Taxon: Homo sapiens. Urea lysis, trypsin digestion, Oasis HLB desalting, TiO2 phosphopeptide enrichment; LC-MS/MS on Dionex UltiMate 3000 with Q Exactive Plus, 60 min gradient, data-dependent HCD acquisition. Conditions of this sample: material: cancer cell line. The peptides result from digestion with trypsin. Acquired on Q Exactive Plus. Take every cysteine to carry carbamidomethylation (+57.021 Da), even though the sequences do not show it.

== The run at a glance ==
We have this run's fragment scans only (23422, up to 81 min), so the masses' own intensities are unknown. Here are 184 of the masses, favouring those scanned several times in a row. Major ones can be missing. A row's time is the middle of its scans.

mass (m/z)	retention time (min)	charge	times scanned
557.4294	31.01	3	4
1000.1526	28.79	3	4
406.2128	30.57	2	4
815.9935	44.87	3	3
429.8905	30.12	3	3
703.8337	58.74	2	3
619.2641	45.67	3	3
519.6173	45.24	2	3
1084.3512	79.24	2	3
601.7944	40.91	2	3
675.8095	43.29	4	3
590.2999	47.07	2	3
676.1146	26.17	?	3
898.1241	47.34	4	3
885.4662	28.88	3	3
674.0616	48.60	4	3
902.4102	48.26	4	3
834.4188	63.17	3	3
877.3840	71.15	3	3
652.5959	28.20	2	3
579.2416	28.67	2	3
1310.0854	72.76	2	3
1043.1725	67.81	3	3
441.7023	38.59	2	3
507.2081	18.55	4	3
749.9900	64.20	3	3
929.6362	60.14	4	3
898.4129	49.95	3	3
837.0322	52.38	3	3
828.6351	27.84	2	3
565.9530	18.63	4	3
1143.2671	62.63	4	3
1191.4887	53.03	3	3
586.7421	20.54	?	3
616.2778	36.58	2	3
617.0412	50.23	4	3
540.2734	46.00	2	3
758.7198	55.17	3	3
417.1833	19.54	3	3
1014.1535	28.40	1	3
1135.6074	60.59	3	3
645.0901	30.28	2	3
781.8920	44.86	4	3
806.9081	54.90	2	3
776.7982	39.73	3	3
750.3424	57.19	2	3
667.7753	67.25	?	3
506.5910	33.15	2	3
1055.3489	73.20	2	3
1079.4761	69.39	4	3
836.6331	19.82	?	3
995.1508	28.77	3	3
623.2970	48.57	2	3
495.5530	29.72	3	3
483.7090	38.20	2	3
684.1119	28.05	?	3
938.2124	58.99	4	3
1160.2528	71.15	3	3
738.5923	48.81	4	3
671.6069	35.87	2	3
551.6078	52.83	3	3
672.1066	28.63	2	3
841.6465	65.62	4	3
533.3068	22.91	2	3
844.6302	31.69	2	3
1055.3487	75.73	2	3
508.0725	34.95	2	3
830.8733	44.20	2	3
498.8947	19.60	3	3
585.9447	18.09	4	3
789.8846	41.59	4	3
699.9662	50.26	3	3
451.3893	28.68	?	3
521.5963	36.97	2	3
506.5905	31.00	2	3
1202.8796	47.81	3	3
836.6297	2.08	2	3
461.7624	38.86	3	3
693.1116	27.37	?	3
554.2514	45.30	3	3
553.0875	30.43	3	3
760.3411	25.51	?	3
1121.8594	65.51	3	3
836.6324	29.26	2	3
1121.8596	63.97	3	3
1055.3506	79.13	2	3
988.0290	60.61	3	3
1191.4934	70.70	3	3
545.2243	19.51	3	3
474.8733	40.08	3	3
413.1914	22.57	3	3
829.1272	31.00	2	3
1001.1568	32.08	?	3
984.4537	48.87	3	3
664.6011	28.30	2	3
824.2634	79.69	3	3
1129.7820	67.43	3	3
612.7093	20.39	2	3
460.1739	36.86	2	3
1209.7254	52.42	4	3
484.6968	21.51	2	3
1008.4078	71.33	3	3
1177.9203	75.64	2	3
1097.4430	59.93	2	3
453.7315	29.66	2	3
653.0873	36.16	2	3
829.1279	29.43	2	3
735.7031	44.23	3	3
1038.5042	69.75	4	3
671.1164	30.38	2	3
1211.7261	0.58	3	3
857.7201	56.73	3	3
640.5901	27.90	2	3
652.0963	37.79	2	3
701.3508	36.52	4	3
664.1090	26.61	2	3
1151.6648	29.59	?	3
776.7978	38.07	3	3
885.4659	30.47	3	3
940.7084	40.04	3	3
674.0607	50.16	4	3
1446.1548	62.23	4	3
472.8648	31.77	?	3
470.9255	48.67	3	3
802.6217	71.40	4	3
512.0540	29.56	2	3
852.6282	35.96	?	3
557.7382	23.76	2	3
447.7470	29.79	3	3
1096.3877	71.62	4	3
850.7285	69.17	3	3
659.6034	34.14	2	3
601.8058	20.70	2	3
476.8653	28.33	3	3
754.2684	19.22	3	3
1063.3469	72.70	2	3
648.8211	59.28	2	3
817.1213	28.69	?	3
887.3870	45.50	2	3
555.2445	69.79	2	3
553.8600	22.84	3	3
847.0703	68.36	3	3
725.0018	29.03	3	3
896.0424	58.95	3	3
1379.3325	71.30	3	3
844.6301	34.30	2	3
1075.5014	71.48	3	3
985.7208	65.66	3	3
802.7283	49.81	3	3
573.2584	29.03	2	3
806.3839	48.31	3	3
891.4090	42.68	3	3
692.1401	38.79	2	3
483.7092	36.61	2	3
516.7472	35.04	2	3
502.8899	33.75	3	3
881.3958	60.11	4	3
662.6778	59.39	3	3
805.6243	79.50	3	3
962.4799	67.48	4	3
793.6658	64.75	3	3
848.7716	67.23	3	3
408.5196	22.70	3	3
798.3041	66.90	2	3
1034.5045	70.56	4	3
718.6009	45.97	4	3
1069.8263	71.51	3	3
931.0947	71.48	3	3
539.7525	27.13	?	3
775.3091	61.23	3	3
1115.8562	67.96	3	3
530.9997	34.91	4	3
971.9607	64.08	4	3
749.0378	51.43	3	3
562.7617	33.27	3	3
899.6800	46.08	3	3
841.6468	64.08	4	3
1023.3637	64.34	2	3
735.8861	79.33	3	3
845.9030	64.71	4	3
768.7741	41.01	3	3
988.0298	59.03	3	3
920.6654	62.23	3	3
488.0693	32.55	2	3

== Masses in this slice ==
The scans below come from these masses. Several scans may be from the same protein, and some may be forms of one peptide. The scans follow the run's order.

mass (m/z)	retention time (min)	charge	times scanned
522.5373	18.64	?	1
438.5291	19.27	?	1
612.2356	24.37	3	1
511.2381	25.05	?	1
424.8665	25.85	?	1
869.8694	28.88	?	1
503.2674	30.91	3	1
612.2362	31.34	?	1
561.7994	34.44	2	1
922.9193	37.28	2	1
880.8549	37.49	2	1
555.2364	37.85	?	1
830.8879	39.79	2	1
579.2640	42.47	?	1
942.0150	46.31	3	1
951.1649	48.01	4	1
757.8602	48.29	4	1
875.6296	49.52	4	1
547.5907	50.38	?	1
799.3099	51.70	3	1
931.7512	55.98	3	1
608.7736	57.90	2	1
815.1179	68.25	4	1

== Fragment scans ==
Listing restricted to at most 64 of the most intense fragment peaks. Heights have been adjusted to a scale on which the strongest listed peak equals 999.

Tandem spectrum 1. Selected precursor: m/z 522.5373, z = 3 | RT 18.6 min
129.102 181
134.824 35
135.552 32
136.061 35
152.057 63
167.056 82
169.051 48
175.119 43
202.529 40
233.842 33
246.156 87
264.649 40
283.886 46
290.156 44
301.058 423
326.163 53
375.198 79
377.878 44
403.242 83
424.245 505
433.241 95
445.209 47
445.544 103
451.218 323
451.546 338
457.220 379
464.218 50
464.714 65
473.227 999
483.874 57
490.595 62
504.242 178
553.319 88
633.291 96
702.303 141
Sequences that fit:
1) QRKDS[Phospho]AS[Phospho]EEEAR 0.90
From: Cell growth-regulating nucleolar protein (LYAR, Q9NX58)
Ion assignments:
y4 504.242
y6-H3PO4 702.303
y5 633.291
y2 246.156
y3 375.198
y1 175.119
b4++ 264.649

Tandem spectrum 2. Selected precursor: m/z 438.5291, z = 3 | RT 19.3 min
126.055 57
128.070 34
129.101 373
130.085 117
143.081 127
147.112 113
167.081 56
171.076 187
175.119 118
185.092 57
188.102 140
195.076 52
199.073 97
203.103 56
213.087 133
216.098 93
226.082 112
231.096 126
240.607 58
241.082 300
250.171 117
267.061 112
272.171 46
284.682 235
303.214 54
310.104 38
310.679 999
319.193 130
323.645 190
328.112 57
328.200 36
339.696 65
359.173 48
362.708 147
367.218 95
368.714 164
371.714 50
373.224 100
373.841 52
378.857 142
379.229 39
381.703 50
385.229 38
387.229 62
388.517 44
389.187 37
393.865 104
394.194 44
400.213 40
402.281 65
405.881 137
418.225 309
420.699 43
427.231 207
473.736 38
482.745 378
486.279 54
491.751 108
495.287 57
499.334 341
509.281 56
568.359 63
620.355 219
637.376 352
Sequences that fit:
1) NTEESSS[Phospho]PVRK 0.95
From: Zinc finger CCCH domain-containing protein 13 (ZC3H13, Q5T200)
Ion assignments:
y1-H2O 129.101
y4 499.334
y5-H3PO4++ 284.682
a2 188.102
y1-NH3 130.085
y4++ 250.171
y1 147.112
b2-NH3 199.073
b2 216.098
y3 402.281
y5-H3PO4 568.359
b3-NH3 328.112
y2 303.214
y7-H3PO4++ 371.714
y7++ 420.699
y6-H3PO4++ 328.200

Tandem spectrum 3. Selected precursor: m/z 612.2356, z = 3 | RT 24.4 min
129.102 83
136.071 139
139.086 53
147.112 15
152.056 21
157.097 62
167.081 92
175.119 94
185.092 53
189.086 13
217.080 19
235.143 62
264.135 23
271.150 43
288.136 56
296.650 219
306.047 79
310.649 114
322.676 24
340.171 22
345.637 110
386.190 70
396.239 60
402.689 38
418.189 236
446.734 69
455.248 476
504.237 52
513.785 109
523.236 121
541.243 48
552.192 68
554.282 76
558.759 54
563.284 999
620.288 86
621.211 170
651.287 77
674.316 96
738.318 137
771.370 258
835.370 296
Sequences that fit:
1) RNS[Phospho]NS[Phospho]PPSPSSM[Oxidation]NQR 0.80
2) RNS[Phospho]NSPPS[Phospho]PSSM[Oxidation]NQR 0.15
The doubt is over which residue is modified.
From: Interferon regulatory factor 2-binding protein 2 (IRF2BP2, Q7Z5L9)
Ion assignments, assuming the first:
y7 835.370
y7-CH4SO 771.370
y7++ 418.189
b5-H3PO4 621.211
y6 738.318
y6-CH4SO 674.316
y1 175.119
y5 651.287
y7-CH4SO++ 386.190
b4 552.192
y10++ 558.759
b2 271.150
b3-H3PO4 340.171

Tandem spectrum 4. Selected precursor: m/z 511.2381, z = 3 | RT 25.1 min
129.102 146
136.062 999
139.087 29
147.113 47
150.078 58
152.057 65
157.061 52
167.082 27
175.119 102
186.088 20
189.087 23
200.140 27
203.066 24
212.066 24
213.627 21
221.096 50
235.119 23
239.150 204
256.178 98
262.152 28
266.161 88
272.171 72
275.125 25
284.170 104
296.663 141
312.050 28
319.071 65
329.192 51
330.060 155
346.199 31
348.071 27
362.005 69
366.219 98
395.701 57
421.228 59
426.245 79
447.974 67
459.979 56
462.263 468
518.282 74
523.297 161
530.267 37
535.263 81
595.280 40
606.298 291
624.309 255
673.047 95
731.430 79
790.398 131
Sequences that fit:
1) RGSSAAAS[Phospho]PGSPPPGR 0.55
2) RGSSAAASPGS[Phospho]PPPGR 0.35
The doubt is over which residue is modified.
From: Serine/threonine-protein kinase 32C (STK32C, Q86UX6)
Ion assignments, assuming the first:
y5 523.297
y6-H2O++ 296.663
y1 175.119
y4 426.245
y3 329.192
b6 530.267
y5++ 262.152
y4++ 213.627
b4-NH3++ 186.088

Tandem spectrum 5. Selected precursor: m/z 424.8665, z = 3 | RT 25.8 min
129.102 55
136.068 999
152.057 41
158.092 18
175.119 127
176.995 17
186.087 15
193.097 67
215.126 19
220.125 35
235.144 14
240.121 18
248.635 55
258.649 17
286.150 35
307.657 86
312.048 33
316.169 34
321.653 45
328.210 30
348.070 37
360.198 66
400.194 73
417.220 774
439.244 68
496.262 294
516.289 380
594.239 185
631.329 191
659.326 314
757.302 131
Sequences that fit:
1) S[Phospho]IVPIS[Phospho]RGQR 0.90
From: Protein XRP2 (RP2, O75695)
Ion assignments:
b6-H3PO4 659.326
b6 757.302
y1 175.119
y3 360.198
y2-NH3 286.150
y1-NH3 158.092
y4++ 258.649

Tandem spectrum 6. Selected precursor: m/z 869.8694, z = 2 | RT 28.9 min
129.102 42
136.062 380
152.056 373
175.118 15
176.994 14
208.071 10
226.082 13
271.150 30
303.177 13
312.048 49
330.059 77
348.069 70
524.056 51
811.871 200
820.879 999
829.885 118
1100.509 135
Sequences that fit:
1) RNSNS[Phospho]PPSPSSMNQR 0.70
2) RNS[Phospho]NSPPSPSSMNQR 0.20
The doubt is over which residue is modified.
From: Interferon regulatory factor 2-binding protein 2 (IRF2BP2, Q7Z5L9)
Ion assignments, assuming the first:
prec-H3PO4++ 820.879
y10 1100.509
b2 271.150
y1 175.118
y2 303.177

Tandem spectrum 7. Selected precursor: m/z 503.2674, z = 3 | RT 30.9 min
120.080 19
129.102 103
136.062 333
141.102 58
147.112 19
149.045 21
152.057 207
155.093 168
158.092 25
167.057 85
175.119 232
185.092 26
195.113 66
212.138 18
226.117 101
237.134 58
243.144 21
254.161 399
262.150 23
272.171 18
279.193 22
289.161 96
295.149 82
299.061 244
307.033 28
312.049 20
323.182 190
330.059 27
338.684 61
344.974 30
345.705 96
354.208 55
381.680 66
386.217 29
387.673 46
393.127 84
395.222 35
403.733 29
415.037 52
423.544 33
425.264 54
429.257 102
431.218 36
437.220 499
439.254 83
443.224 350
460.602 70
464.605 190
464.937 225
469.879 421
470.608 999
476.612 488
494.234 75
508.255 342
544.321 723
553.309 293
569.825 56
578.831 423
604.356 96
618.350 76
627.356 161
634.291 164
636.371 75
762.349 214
Sequences that fit:
1) RPS[Phospho]PLAPRPPPSR 0.98
From: Histone-lysine N-methyltransferase 2B (KMT2B, Q9UMN6)
Ion assignments:
prec-H3PO4+++ 470.608
y10++ 544.321
y11-H3PO4++ 578.831
b2 254.161
y5 553.309
y1 175.119
b3-H3PO4 323.182
y12-H3PO4++ 627.356
b8-H3PO4++ 429.257
b6-H3PO4 604.356
y8++ 439.254
b12-H3PO4++ 618.350
int. PP 195.113
b2-NH3 237.134
y7-NH3++ 395.222
y7++ 403.733
int. PS 185.092
y1-NH3 158.092
y2 262.150

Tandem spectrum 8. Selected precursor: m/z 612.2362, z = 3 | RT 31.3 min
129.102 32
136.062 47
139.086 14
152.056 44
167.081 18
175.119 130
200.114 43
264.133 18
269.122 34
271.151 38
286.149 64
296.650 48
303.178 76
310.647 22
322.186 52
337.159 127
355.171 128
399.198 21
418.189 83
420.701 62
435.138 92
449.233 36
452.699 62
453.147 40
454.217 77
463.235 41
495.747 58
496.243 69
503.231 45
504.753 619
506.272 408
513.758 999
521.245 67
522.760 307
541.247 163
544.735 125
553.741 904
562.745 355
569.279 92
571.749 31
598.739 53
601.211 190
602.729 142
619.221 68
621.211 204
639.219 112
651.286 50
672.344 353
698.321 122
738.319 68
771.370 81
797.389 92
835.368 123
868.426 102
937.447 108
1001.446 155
Sequences that fit:
1) RNS[Phospho]NSPPS[Phospho]PSSM[Oxidation]NQR 0.90
2) RNSNS[Phospho]PPS[Phospho]PSSM[Oxidation]NQR 0.10
The doubt is over which residue is modified.
From: Interferon regulatory factor 2-binding protein 2 (IRF2BP2, Q7Z5L9)
Ion assignments, assuming the first:
b5-H2O 621.211
b5-H3PO4 541.247
y9-H3PO4 1001.446
y1 175.119
y7 835.368
b5 639.219
y7++ 418.189
y7-CH4SO 771.370
b4-H3PO4 454.217
y2 303.178
y6 738.319
y2-NH3 286.149
y8-H3PO4++ 452.699
y10++ 598.739
y5 651.286
b2 271.151

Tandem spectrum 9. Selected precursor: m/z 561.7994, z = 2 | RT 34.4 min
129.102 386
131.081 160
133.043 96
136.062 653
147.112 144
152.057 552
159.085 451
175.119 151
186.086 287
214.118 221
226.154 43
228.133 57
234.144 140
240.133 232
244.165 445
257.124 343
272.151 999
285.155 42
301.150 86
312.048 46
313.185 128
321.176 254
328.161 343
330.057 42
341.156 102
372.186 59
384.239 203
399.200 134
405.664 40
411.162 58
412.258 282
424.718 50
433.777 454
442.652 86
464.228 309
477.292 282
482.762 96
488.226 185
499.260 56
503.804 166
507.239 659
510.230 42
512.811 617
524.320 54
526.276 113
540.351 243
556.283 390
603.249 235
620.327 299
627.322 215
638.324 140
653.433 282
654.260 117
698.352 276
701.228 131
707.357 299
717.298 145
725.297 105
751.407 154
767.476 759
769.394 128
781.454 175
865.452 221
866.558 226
Sequences that fit:
1) KENKIVPS[Phospho]K 0.70
2) KENKIVS[Phospho]PK 0.25
Two adjacent residues could be the other way round.
From: Leptin receptor (LEPR, P48357), if the peptide is right
Ion assignments, assuming the first:
y7-H3PO4 767.476
prec-H3PO4++ 512.811
y1-H2O 129.102
y4-H3PO4 412.258
y6-H3PO4 653.433
b2-H2O 240.133
y7 865.452
y7-H3PO4++ 384.239
y6 751.407
y1 147.112
y3-H3PO4 313.185
b3 372.186
y3 411.162
y7-NH3++ 424.718
y4 510.230

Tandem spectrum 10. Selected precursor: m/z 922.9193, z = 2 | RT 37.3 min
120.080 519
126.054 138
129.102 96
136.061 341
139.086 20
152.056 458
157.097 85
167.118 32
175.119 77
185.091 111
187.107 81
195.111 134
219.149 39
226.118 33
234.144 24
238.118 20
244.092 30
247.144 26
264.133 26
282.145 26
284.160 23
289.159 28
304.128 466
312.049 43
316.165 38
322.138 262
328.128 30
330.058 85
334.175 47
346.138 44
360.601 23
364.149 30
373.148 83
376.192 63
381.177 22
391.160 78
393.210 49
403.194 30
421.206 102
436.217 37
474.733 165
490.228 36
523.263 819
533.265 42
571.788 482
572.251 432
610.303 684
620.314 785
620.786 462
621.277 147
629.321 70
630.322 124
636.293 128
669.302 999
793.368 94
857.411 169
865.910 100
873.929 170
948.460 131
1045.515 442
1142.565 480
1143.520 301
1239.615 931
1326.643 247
Sequences that fit:
1) SSFVSPPPPTAS[Phospho]PHSNR 0.80
2) SSFVSPPPPT[Phospho]ASPHSNR 0.05
The doubt is over which residue is modified.
From: Interferon regulatory factor 2-binding protein 2 (IRF2BP2, Q7Z5L9)
Ion assignments, assuming the first:
y12++ 669.302
y12-H3PO4 1239.615
y10-H3PO4++ 523.263
y12-H3PO4++ 620.314
y5 610.303
immonium F 120.080
y11-H3PO4++ 571.788
y11-H3PO4 1142.565
b3-H2O 304.128
y10-H3PO4 1045.515
y10++ 572.251
b3 322.138
y13-H3PO4 1326.643
prec-H3PO4++ 873.929
y9-H3PO4++ 474.733
int. PP 195.111
y9-H3PO4 948.460
int. SP 185.091
b4 421.206
int. SP-CO 157.097
int. VS 187.107
y1 175.119
y3 376.192
a4 393.210
int. SFV 334.175
int. FV-CO 219.149
int. SFV-H2O 316.165
b5-H2O 490.228
int. PP-CO 167.118
b4-H2O 403.194
y2 289.159
int. FV 247.144
int. SPP 282.145
int. SPP-H2O 264.133
int. VSP 284.160

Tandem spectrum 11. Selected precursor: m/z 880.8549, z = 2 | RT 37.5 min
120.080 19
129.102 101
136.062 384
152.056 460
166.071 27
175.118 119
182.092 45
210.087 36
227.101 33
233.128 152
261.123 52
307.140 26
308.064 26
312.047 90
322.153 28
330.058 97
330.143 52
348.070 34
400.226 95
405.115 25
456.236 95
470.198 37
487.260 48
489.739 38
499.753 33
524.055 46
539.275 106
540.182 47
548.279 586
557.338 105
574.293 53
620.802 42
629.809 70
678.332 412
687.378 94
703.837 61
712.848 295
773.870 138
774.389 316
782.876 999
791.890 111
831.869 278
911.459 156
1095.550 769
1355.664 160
Sequences that fit:
1) S[Phospho]AS[Phospho]PYPSHSLSSPQR 0.99
From: Zinc finger CCCH domain-containing protein 13 (ZC3H13, Q5T200)
Ion assignments:
y10 1095.550
y10++ 548.279
y12++ 678.332
y13-H3PO4++ 712.848
prec-H3PO4++ 831.869
y12 1355.664
y8 911.459
int. PY-CO 233.128
y1 175.118
y10-H2O++ 539.275
y3 400.226
y8++ 456.236
y6 687.378
y11++ 629.809
y5 574.293
int. PY 261.123
y4 487.260
y11-H2O++ 620.802
y9++ 499.753
b3-H3PO4 308.064
b4-H3PO4 405.115

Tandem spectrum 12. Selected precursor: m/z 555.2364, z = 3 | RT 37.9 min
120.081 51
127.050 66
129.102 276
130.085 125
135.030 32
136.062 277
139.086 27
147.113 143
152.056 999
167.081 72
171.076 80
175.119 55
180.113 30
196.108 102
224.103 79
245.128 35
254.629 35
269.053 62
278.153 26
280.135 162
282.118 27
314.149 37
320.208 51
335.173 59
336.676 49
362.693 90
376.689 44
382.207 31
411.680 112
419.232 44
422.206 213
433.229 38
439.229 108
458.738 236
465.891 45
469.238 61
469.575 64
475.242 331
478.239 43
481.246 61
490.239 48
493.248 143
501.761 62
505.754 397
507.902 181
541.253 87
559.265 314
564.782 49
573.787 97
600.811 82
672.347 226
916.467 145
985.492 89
Sequences that fit:
1) TS[Phospho]PSKS[Phospho]PFLHSGMK 0.85
2) T[Phospho]SPSKS[Phospho]PFLHSGMK 0.10
The doubt is over which residue is modified.
From: AT-rich interactive domain-containing protein 1A (ARID1A, O14497)
Ion assignments, assuming the first:
y5 559.265
y1-H2O 129.102
y8++ 458.738
y6 672.347
y4 422.206
y5++ 280.135
y8 916.467
y9-H3PO4++ 493.248
y1 147.113
y1-NH3 130.085
y9-H3PO4 985.492
y5-H2O 541.253
y11-H3PO4++ 600.811
b2-H3PO4 171.076
b2 269.053
y3 335.173
immonium F 120.081
y6++ 336.676
b5-H2O++ 282.118
y2 278.153

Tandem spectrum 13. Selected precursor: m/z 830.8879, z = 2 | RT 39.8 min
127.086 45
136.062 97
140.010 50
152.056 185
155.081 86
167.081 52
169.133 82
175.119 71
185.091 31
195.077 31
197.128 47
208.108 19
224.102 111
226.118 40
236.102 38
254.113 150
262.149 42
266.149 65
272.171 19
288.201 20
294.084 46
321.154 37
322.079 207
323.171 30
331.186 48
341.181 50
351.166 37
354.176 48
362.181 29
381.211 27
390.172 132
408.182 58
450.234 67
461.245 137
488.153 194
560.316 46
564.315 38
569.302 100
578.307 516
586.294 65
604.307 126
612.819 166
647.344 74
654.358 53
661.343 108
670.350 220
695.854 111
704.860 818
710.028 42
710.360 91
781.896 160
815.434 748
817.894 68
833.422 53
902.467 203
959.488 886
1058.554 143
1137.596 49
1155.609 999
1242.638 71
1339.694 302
Sequences that fit:
1) GPS[Phospho]PSPVGSPASVAQSR 0.99
From: AT-rich interactive domain-containing protein 1A (ARID1A, O14497)
Ion assignments:
y12 1155.609
y10 959.488
y15-H3PO4++ 704.860
y8 815.434
y12++ 578.307
y14 1339.694
y14++ 670.350
b3 322.079
y9 902.467
b5-H2O 488.153
y13-H2O++ 612.819
prec-H3PO4++ 781.896
y11 1058.554
y4 461.245
b7-H3PO4 604.307
b3-H3PO4 224.102
y12-H2O++ 569.302
b2 155.081
int. PV-CO 169.133
y6 647.344
y13 1242.638
y1 175.119
int. PS-H2O 167.081
int. SPVG 341.181
y12-H2O 1137.596
int. PV 197.128
y5 560.316
a3 294.084
a2 127.086
y2 262.149
b4-H3PO4 321.154
int. PS 185.091
int. PSPV 381.211

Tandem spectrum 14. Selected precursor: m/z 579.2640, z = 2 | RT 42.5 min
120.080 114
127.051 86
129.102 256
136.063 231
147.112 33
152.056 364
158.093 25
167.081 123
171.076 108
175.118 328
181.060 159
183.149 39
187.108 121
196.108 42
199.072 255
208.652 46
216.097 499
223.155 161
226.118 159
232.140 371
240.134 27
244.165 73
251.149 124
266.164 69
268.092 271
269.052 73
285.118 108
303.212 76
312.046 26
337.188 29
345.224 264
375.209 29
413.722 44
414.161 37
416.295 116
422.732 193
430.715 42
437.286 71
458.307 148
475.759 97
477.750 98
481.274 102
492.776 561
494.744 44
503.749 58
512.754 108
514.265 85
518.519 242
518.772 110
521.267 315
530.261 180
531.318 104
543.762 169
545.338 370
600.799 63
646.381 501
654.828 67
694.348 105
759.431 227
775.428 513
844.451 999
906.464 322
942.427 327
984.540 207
Sequences that fit:
1) SQS[Phospho]ETSLLGR 0.99
From: Dapper homolog 3 (DACT3, Q96B18)
Ion assignments:
y8-H3PO4 844.451
y7 775.428
y6 646.381
b2 216.097
y2 232.140
y5 545.338
y1 175.118
y8 942.427
y3 345.224
b2-NH3 199.072
y8-H3PO4++ 422.732
y4 458.307
b3-H3PO4 285.118
b4-H3PO4 414.161
y1-NH3 158.093

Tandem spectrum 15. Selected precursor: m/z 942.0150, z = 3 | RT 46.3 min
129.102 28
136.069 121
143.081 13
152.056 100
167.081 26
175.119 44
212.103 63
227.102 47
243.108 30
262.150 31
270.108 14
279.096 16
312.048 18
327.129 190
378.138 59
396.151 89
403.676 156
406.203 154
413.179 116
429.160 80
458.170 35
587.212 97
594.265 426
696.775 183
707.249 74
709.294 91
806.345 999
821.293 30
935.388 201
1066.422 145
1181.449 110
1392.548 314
Sequences that fit:
1) QNST[Phospho]PESDYDNTPNDMEPDGMGSSR 0.45
2) QNS[Phospho]TPESDYDNTPNDMEPDGMGSSR 0.30
3) QNSTPES[Phospho]DYDNTPNDMEPDGMGSSR 0.10
4) QNSTPESDYDNT[Phospho]PNDMEPDGMGSSR 0.05
The doubt is over which residue is modified.
From: ARF GTPase-activating protein GIT2 (GIT2, Q14161)
Ion assignments, assuming the first:
y8 806.345
y6 594.265
y13 1392.548
y9 935.388
int. PND 327.129
y13++ 696.775
y8++ 403.676
y4 406.203
y10 1066.422
b4-H3PO4 413.179
y11 1181.449
int. PNDME 587.212
y7 709.294
int. PESD 429.160
int. PESDYD 707.249
int. PN 212.103
int. PE 227.102
y1 175.119
int. PNDM 458.170
y2 262.150
b2 243.108
int. DY 279.096
int. PDG 270.108

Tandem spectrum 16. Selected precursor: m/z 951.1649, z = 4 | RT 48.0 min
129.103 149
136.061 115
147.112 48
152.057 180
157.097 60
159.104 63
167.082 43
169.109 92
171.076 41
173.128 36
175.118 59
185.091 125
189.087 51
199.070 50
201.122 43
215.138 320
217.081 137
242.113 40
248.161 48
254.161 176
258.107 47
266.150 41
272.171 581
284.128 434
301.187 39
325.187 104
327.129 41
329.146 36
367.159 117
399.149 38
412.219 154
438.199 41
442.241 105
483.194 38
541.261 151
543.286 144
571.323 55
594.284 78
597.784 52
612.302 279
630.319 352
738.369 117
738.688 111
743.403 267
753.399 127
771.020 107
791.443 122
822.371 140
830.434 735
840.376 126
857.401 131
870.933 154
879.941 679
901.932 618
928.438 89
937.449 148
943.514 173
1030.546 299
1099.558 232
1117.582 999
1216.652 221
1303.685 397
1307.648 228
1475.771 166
Sequences that fit:
1) SPVQEASSATDTDTNS[Phospho]QEDPADTASVSSLSLSTGHTK 0.40
2) SPVQEASSATDTDT[Phospho]NSQEDPADTASVSSLSLSTGHTK 0.20
3) SPVQEASSATDT[Phospho]DTNSQEDPADTASVSSLSLSTGHTK 0.20
4) SPVQEASSAT[Phospho]DTDTNSQEDPADTASVSSLSLSTGHTK 0.10
The doubt is over which residue is modified.
From: Protein FAM91A1 (FAM91A1, Q658Y4)
Ion assignments, assuming the first:
y11 1117.582
y8 830.434
y18++ 879.941
y13 1303.685
y6 630.319
y10 1030.546
b6 612.302
y7 743.403
y11-H2O 1099.558
y12 1216.652
y9 943.514
y15 1475.771
b4 412.219
y18-H2O++ 870.933
b5 541.261
y1-H2O 129.103
y19++ 937.449
y5 543.286
int. TD 217.081
b9 857.401
b9-NH3 840.376
b2 185.091
y4 442.241
int. PVQ 325.187
y19-H2O++ 928.438
b6-H2O 594.284
a2 157.097
int. ST 189.087
int. TD-H2O 199.070
y1 147.112
y2 248.161
int. QE 258.107
int. SL 201.122
b2-H2O 167.082
b3-H2O 266.150
int. ST-H2O 171.076
int. DPAD 399.149
int. QEA 329.146
int. SL-CO 173.128

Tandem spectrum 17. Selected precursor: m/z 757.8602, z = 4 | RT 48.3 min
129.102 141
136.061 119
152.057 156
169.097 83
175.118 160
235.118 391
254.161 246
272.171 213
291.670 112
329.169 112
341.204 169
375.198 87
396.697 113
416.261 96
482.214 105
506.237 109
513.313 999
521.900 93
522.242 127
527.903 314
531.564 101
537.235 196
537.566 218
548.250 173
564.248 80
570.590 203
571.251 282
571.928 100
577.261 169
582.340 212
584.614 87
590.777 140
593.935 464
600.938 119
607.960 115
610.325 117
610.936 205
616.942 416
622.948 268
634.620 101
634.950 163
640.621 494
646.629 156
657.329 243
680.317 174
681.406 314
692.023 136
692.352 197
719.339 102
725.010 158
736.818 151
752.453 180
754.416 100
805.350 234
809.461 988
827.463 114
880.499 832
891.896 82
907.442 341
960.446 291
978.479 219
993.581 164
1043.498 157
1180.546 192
Sequences that fit:
1) HPPEQTNGVHT[Phospho]PPHVASALAGAVS[Phospho]PGALR 0.90
2) HPPEQT[Phospho]NGVHTPPHVASALAGAVS[Phospho]PGALR 0.10
The doubt is over which residue is modified.
From: F-box only protein 42 (FBXO42, Q6P3S6)
Ion assignments, assuming the first:
y5 513.313
y9-H3PO4 809.461
y10-H3PO4 880.499
b16+++ 593.935
b2 235.118
y9 907.442
y7-H3PO4 681.406
b9 960.446
b17+++ 622.948
b14++ 805.350
y10 978.479
b14+++ isotope 537.566
y6-H3PO4 582.340
b14+++ 537.235
b11-H3PO4 1180.546
y6 680.317
y7-H3PO4++ 341.204
y11-H3PO4 993.581
y1 175.118
b18+++ 646.629
b13++ 736.818
b11-H3PO4++ 590.777
y6-H3PO4++ 291.670
y4 416.261

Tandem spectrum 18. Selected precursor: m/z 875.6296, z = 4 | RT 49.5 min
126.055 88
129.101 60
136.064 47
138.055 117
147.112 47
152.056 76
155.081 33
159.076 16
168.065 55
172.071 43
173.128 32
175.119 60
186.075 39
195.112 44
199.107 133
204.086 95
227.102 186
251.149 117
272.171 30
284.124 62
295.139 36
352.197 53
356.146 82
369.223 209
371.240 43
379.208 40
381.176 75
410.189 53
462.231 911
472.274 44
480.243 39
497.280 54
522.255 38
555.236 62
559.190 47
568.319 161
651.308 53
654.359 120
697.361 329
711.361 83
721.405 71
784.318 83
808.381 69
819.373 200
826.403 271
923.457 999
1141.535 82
Sequences that fit:
1) GTEPS[Phospho]PGGT[Phospho]PQPSRPVS[Phospho]PAGPPEGVPEEAQPPR 0.45
2) GTEPS[Phospho]PGGTPQPS[Phospho]RPVS[Phospho]PAGPPEGVPEEAQPPR 0.25
3) GTEPS[Phospho]PGGT[Phospho]PQPS[Phospho]RPVSPAGPPEGVPEEAQPPR 0.10
The doubt is over which residue is modified.
From: B-cell CLL/lymphoma 7 protein family member C (BCL7C, Q8WUZ0), if the peptide is right
Ion assignments, assuming the first:
y8 923.457
y8++ 462.231
y6 697.361
y7 826.403
y3 369.223
int. EP 227.102
y5 568.319
int. EP-CO 199.107
int. PEE 356.146
int. GPPE 381.176
int. PEEAQ 555.236
int. PEG 284.124
y1 175.119
y4 497.280
y3-NH3 352.197
int. PP 195.112
int. PPEGV 480.243
int. PG 155.081
y2 272.171
b2 159.076

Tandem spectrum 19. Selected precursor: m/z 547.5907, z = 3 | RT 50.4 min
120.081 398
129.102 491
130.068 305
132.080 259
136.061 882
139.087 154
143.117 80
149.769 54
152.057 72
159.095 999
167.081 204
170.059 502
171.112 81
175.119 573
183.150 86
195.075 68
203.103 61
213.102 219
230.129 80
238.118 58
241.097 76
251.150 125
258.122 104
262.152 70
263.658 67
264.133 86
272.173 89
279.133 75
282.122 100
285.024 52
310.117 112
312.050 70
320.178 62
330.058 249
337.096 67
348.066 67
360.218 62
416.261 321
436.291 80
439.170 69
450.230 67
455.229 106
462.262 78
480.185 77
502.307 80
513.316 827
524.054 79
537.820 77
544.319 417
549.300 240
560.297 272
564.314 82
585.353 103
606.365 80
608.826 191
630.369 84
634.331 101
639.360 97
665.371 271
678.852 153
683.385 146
Sequences that fit:
1) WAS[Phospho]PPLKTS[Phospho]PQLR 0.85
2) WAS[Phospho]PPLKT[Phospho]SPQLR 0.15
The doubt is over which residue is modified.
From: Histone-lysine N-methyltransferase 2B (KMT2B, Q9UMN6)
Ion assignments, assuming the first:
y4 513.316
y1 175.119
y3 416.261
y9++ 560.297
y10++ 608.826
y12-H3PO4++ 678.852
y6-H3PO4 683.385
y7++ 455.229
b2 258.122
b6-H3PO4 634.331
int. PPLK 436.291
a2 230.129

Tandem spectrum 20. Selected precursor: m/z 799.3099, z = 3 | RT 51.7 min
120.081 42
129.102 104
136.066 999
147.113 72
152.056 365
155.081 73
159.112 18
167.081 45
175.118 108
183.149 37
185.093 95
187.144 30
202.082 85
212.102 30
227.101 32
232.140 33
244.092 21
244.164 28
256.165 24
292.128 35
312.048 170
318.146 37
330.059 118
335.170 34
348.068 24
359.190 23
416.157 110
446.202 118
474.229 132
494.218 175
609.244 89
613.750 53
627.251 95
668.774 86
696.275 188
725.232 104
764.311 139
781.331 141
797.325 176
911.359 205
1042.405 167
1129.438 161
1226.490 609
Sequences that fit:
1) NSMT[Phospho]PNPGYQPSMNTSDMMGR 0.95
From: AT-rich interactive domain-containing protein 1A (ARID1A, O14497)
Ion assignments:
y11 1226.490
y8 911.359
y6 696.275
y7 797.325
y4 494.218
y9 1042.405
y10 1129.438
b8-H3PO4 781.331
int. PGYQ 446.202
b4-H3PO4 416.157
y1 175.118
b6 725.232
int. PS 185.093
b6-H3PO4 627.251
y5 609.244
y12-H2O++ 668.774
b2 202.082
int. PG 155.081
y11++ 613.750
int. PS-H2O 167.081
int. PGY 318.146
int. YQ 292.128
y2 232.140
int. PN 212.102

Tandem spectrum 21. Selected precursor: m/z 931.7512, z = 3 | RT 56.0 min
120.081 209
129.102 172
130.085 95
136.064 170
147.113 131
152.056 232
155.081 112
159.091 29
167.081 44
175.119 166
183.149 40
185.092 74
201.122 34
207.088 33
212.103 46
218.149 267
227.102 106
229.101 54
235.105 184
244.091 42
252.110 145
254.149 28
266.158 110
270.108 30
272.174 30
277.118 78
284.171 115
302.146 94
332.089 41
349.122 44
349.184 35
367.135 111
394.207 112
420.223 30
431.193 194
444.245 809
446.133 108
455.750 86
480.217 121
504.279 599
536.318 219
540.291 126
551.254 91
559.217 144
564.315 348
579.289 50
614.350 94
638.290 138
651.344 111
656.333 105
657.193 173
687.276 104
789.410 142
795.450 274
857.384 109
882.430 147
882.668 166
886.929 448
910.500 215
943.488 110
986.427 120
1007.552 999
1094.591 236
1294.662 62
Sequences that fit:
1) M[Oxidation]DS[Phospho]NIQGIENPGFEASPPAQGIPEAK 0.99
From: V-type immunoglobulin domain-containing suppressor of T-cell activation (VSIR, Q9H7M9)
Ion assignments:
y10 1007.552
y4 444.245
y10++ 504.279
int. PPAQGI 564.315
y2 218.149
y11 1094.591
y9 910.500
immonium F 120.081
int. PGFE 431.193
b5 657.193
y1-H2O 129.102
b5-H3PO4 559.217
y1 147.113
b9-H3PO4 986.427
int. PG 155.081
int. PPAQ 394.207
b8-H3PO4 857.384
b4-H3PO4 446.133
int. PE 227.102
b6-H3PO4 687.276
y1-NH3 130.085
y6 614.350
y9++ 455.750
int. FE 277.118
int. SP 185.092
y13 1294.662
int. NP 212.103
int. SP-H2O 167.081
int. EN 244.091
b3-H3PO4 332.089
y2-NH3 201.122

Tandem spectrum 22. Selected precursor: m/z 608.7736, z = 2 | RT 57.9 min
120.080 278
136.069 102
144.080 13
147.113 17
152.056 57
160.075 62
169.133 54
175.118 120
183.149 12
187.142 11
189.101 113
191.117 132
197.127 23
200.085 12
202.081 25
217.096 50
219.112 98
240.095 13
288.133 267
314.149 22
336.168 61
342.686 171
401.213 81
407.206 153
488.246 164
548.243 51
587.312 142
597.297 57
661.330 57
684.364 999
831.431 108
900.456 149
Sequences that fit:
1) AFS[Phospho]FPVSPER 0.99
From: Dapper homolog 3 (DACT3, Q96B18)
Ion assignments:
y6 684.364
immonium F 120.080
b3-H3PO4 288.133
y6++ 342.686
y4 488.246
y8-H3PO4 900.456
y5 587.312
a2 191.117
y1 175.118
y7 831.431
b2 219.112
y3 401.213
int. PV-CO 169.133
int. PV 197.127

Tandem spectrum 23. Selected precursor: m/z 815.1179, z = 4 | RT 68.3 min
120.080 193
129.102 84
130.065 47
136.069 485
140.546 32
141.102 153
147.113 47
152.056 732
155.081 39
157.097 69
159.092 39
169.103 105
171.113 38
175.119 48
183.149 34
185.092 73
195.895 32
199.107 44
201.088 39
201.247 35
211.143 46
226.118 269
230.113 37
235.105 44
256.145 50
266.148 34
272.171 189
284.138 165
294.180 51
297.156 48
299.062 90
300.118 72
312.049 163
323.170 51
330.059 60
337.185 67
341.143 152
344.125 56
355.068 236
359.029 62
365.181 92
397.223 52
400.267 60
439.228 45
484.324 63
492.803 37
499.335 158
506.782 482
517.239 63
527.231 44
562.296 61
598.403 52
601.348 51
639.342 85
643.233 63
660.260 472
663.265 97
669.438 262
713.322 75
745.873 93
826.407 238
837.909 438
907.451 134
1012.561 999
Sequences that fit:
1) SVSSS[Phospho]PWLPQDGFDPSDYAEPMDAVVKPR 0.35
2) S[Phospho]VSSSPWLPQDGFDPSDYAEPMDAVVKPR 0.35
3) SVSS[Phospho]SPWLPQDGFDPSDYAEPMDAVVKPR 0.10
4) SVS[Phospho]SSPWLPQDGFDPSDYAEPMDAVVKPR 0.10
The doubt is over which residue is modified.
From: Rho GTPase-activating protein 35 (ARHGAP35, Q9NRY4)
Ion assignments, assuming the first:
y9 1012.561
y9++ 506.782
int. PQDGFD 660.260
y15++ 837.909
y6 669.438
b8-H3PO4 826.407
immonium F 120.080
y2 272.171
y4 499.335
int. PQD 341.143
int. PSDYAE 663.265
y13++ 745.873
b7-H3PO4 713.322
int. DPS 300.118
y10-H2O++ 562.296
y3 400.267
int. PMD 344.125
y5 598.403
int. PWL 397.223
y1 175.119
immonium W 159.092

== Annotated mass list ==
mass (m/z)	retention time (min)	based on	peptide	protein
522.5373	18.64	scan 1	QRKDS[Phospho]AS[Phospho]EEEAR	LYAR
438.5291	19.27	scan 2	NTEESSS[Phospho]PVRK	ZC3H13
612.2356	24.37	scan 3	RNS[Phospho]NS[Phospho]PPSPSSM[Oxidation]NQR (site uncertain)	IRF2BP2
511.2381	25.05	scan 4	RGSSAAAS[Phospho]PGSPPPGR (site uncertain)	STK32C
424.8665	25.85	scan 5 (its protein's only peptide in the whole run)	S[Phospho]IVPIS[Phospho]RGQR	RP2 (rests on one peptide)
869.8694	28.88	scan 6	RNSNS[Phospho]PPSPSSMNQR (site uncertain)	IRF2BP2
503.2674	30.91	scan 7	RPS[Phospho]PLAPRPPPSR	KMT2B
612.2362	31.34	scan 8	RNS[Phospho]NSPPS[Phospho]PSSM[Oxidation]NQR (site uncertain)	IRF2BP2
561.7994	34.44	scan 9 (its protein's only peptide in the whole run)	KENKIVPS[Phospho]K (uncertain)	LEPR, if the peptide is right (rests on one peptide)
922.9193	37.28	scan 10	SSFVSPPPPTAS[Phospho]PHSNR (site uncertain)	IRF2BP2
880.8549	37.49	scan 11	S[Phospho]AS[Phospho]PYPSHSLSSPQR	ZC3H13
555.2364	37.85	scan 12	TS[Phospho]PSKS[Phospho]PFLHSGMK (site uncertain)	ARID1A
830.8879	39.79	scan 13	GPS[Phospho]PSPVGSPASVAQSR	ARID1A
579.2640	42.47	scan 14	SQS[Phospho]ETSLLGR	DACT3
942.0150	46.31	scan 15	QNST[Phospho]PESDYDNTPNDMEPDGMGSSR (site uncertain)	GIT2
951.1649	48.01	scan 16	SPVQEASSATDTDTNS[Phospho]QEDPADTASVSSLSLSTGHTK (site uncertain)	FAM91A1
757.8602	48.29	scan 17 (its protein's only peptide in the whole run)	HPPEQTNGVHT[Phospho]PPHVASALAGAVS[Phospho]PGALR (site uncertain)	FBXO42 (rests on one peptide)
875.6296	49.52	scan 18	GTEPS[Phospho]PGGT[Phospho]PQPSRPVS[Phospho]PAGPPEGVPEEAQPPR (only a guess)	BCL7C, if the peptide is right
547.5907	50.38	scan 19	WAS[Phospho]PPLKTS[Phospho]PQLR (site uncertain)	KMT2B
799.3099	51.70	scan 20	NSMT[Phospho]PNPGYQPSMNTSDMMGR	ARID1A
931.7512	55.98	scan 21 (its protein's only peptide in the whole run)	M[Oxidation]DS[Phospho]NIQGIENPGFEASPPAQGIPEAK	VSIR (rests on one peptide)
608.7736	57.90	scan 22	AFS[Phospho]FPVSPER	DACT3
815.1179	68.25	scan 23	SVSSS[Phospho]PWLPQDGFDPSDYAEPMDAVVKPR (site uncertain)	ARHGAP35

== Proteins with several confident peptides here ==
- Scans 2 and 11: 2 peptides of Zinc finger CCCH domain-containing protein 13 (ZC3H13, Q5T200). These scans cover residues 104-114 and 370-384 of its 1668 residues.
- Scans 3, 6, 8 and 10: 2 peptides of Interferon regulatory factor 2-binding protein 2 (IRF2BP2, Q7Z5L9). These scans cover residues 395-411 and 453-467 of its 587 residues.
- Scans 7 and 19: 2 peptides of Histone-lysine N-methyltransferase 2B (KMT2B, Q9UMN6). These scans cover residues 1915-1940 of its 2715 residues.
- Scans 12, 13 and 20: 3 peptides of AT-rich interactive domain-containing protein 1A (ARID1A, O14497). These scans cover residues 694-710, 1203-1223 and 1599-1612 of its 2285 residues.
- Scans 14 and 22: 2 peptides of Dapper homolog 3 (DACT3, Q96B18). These scans cover residues 4-13 and 424-433 of its 629 residues.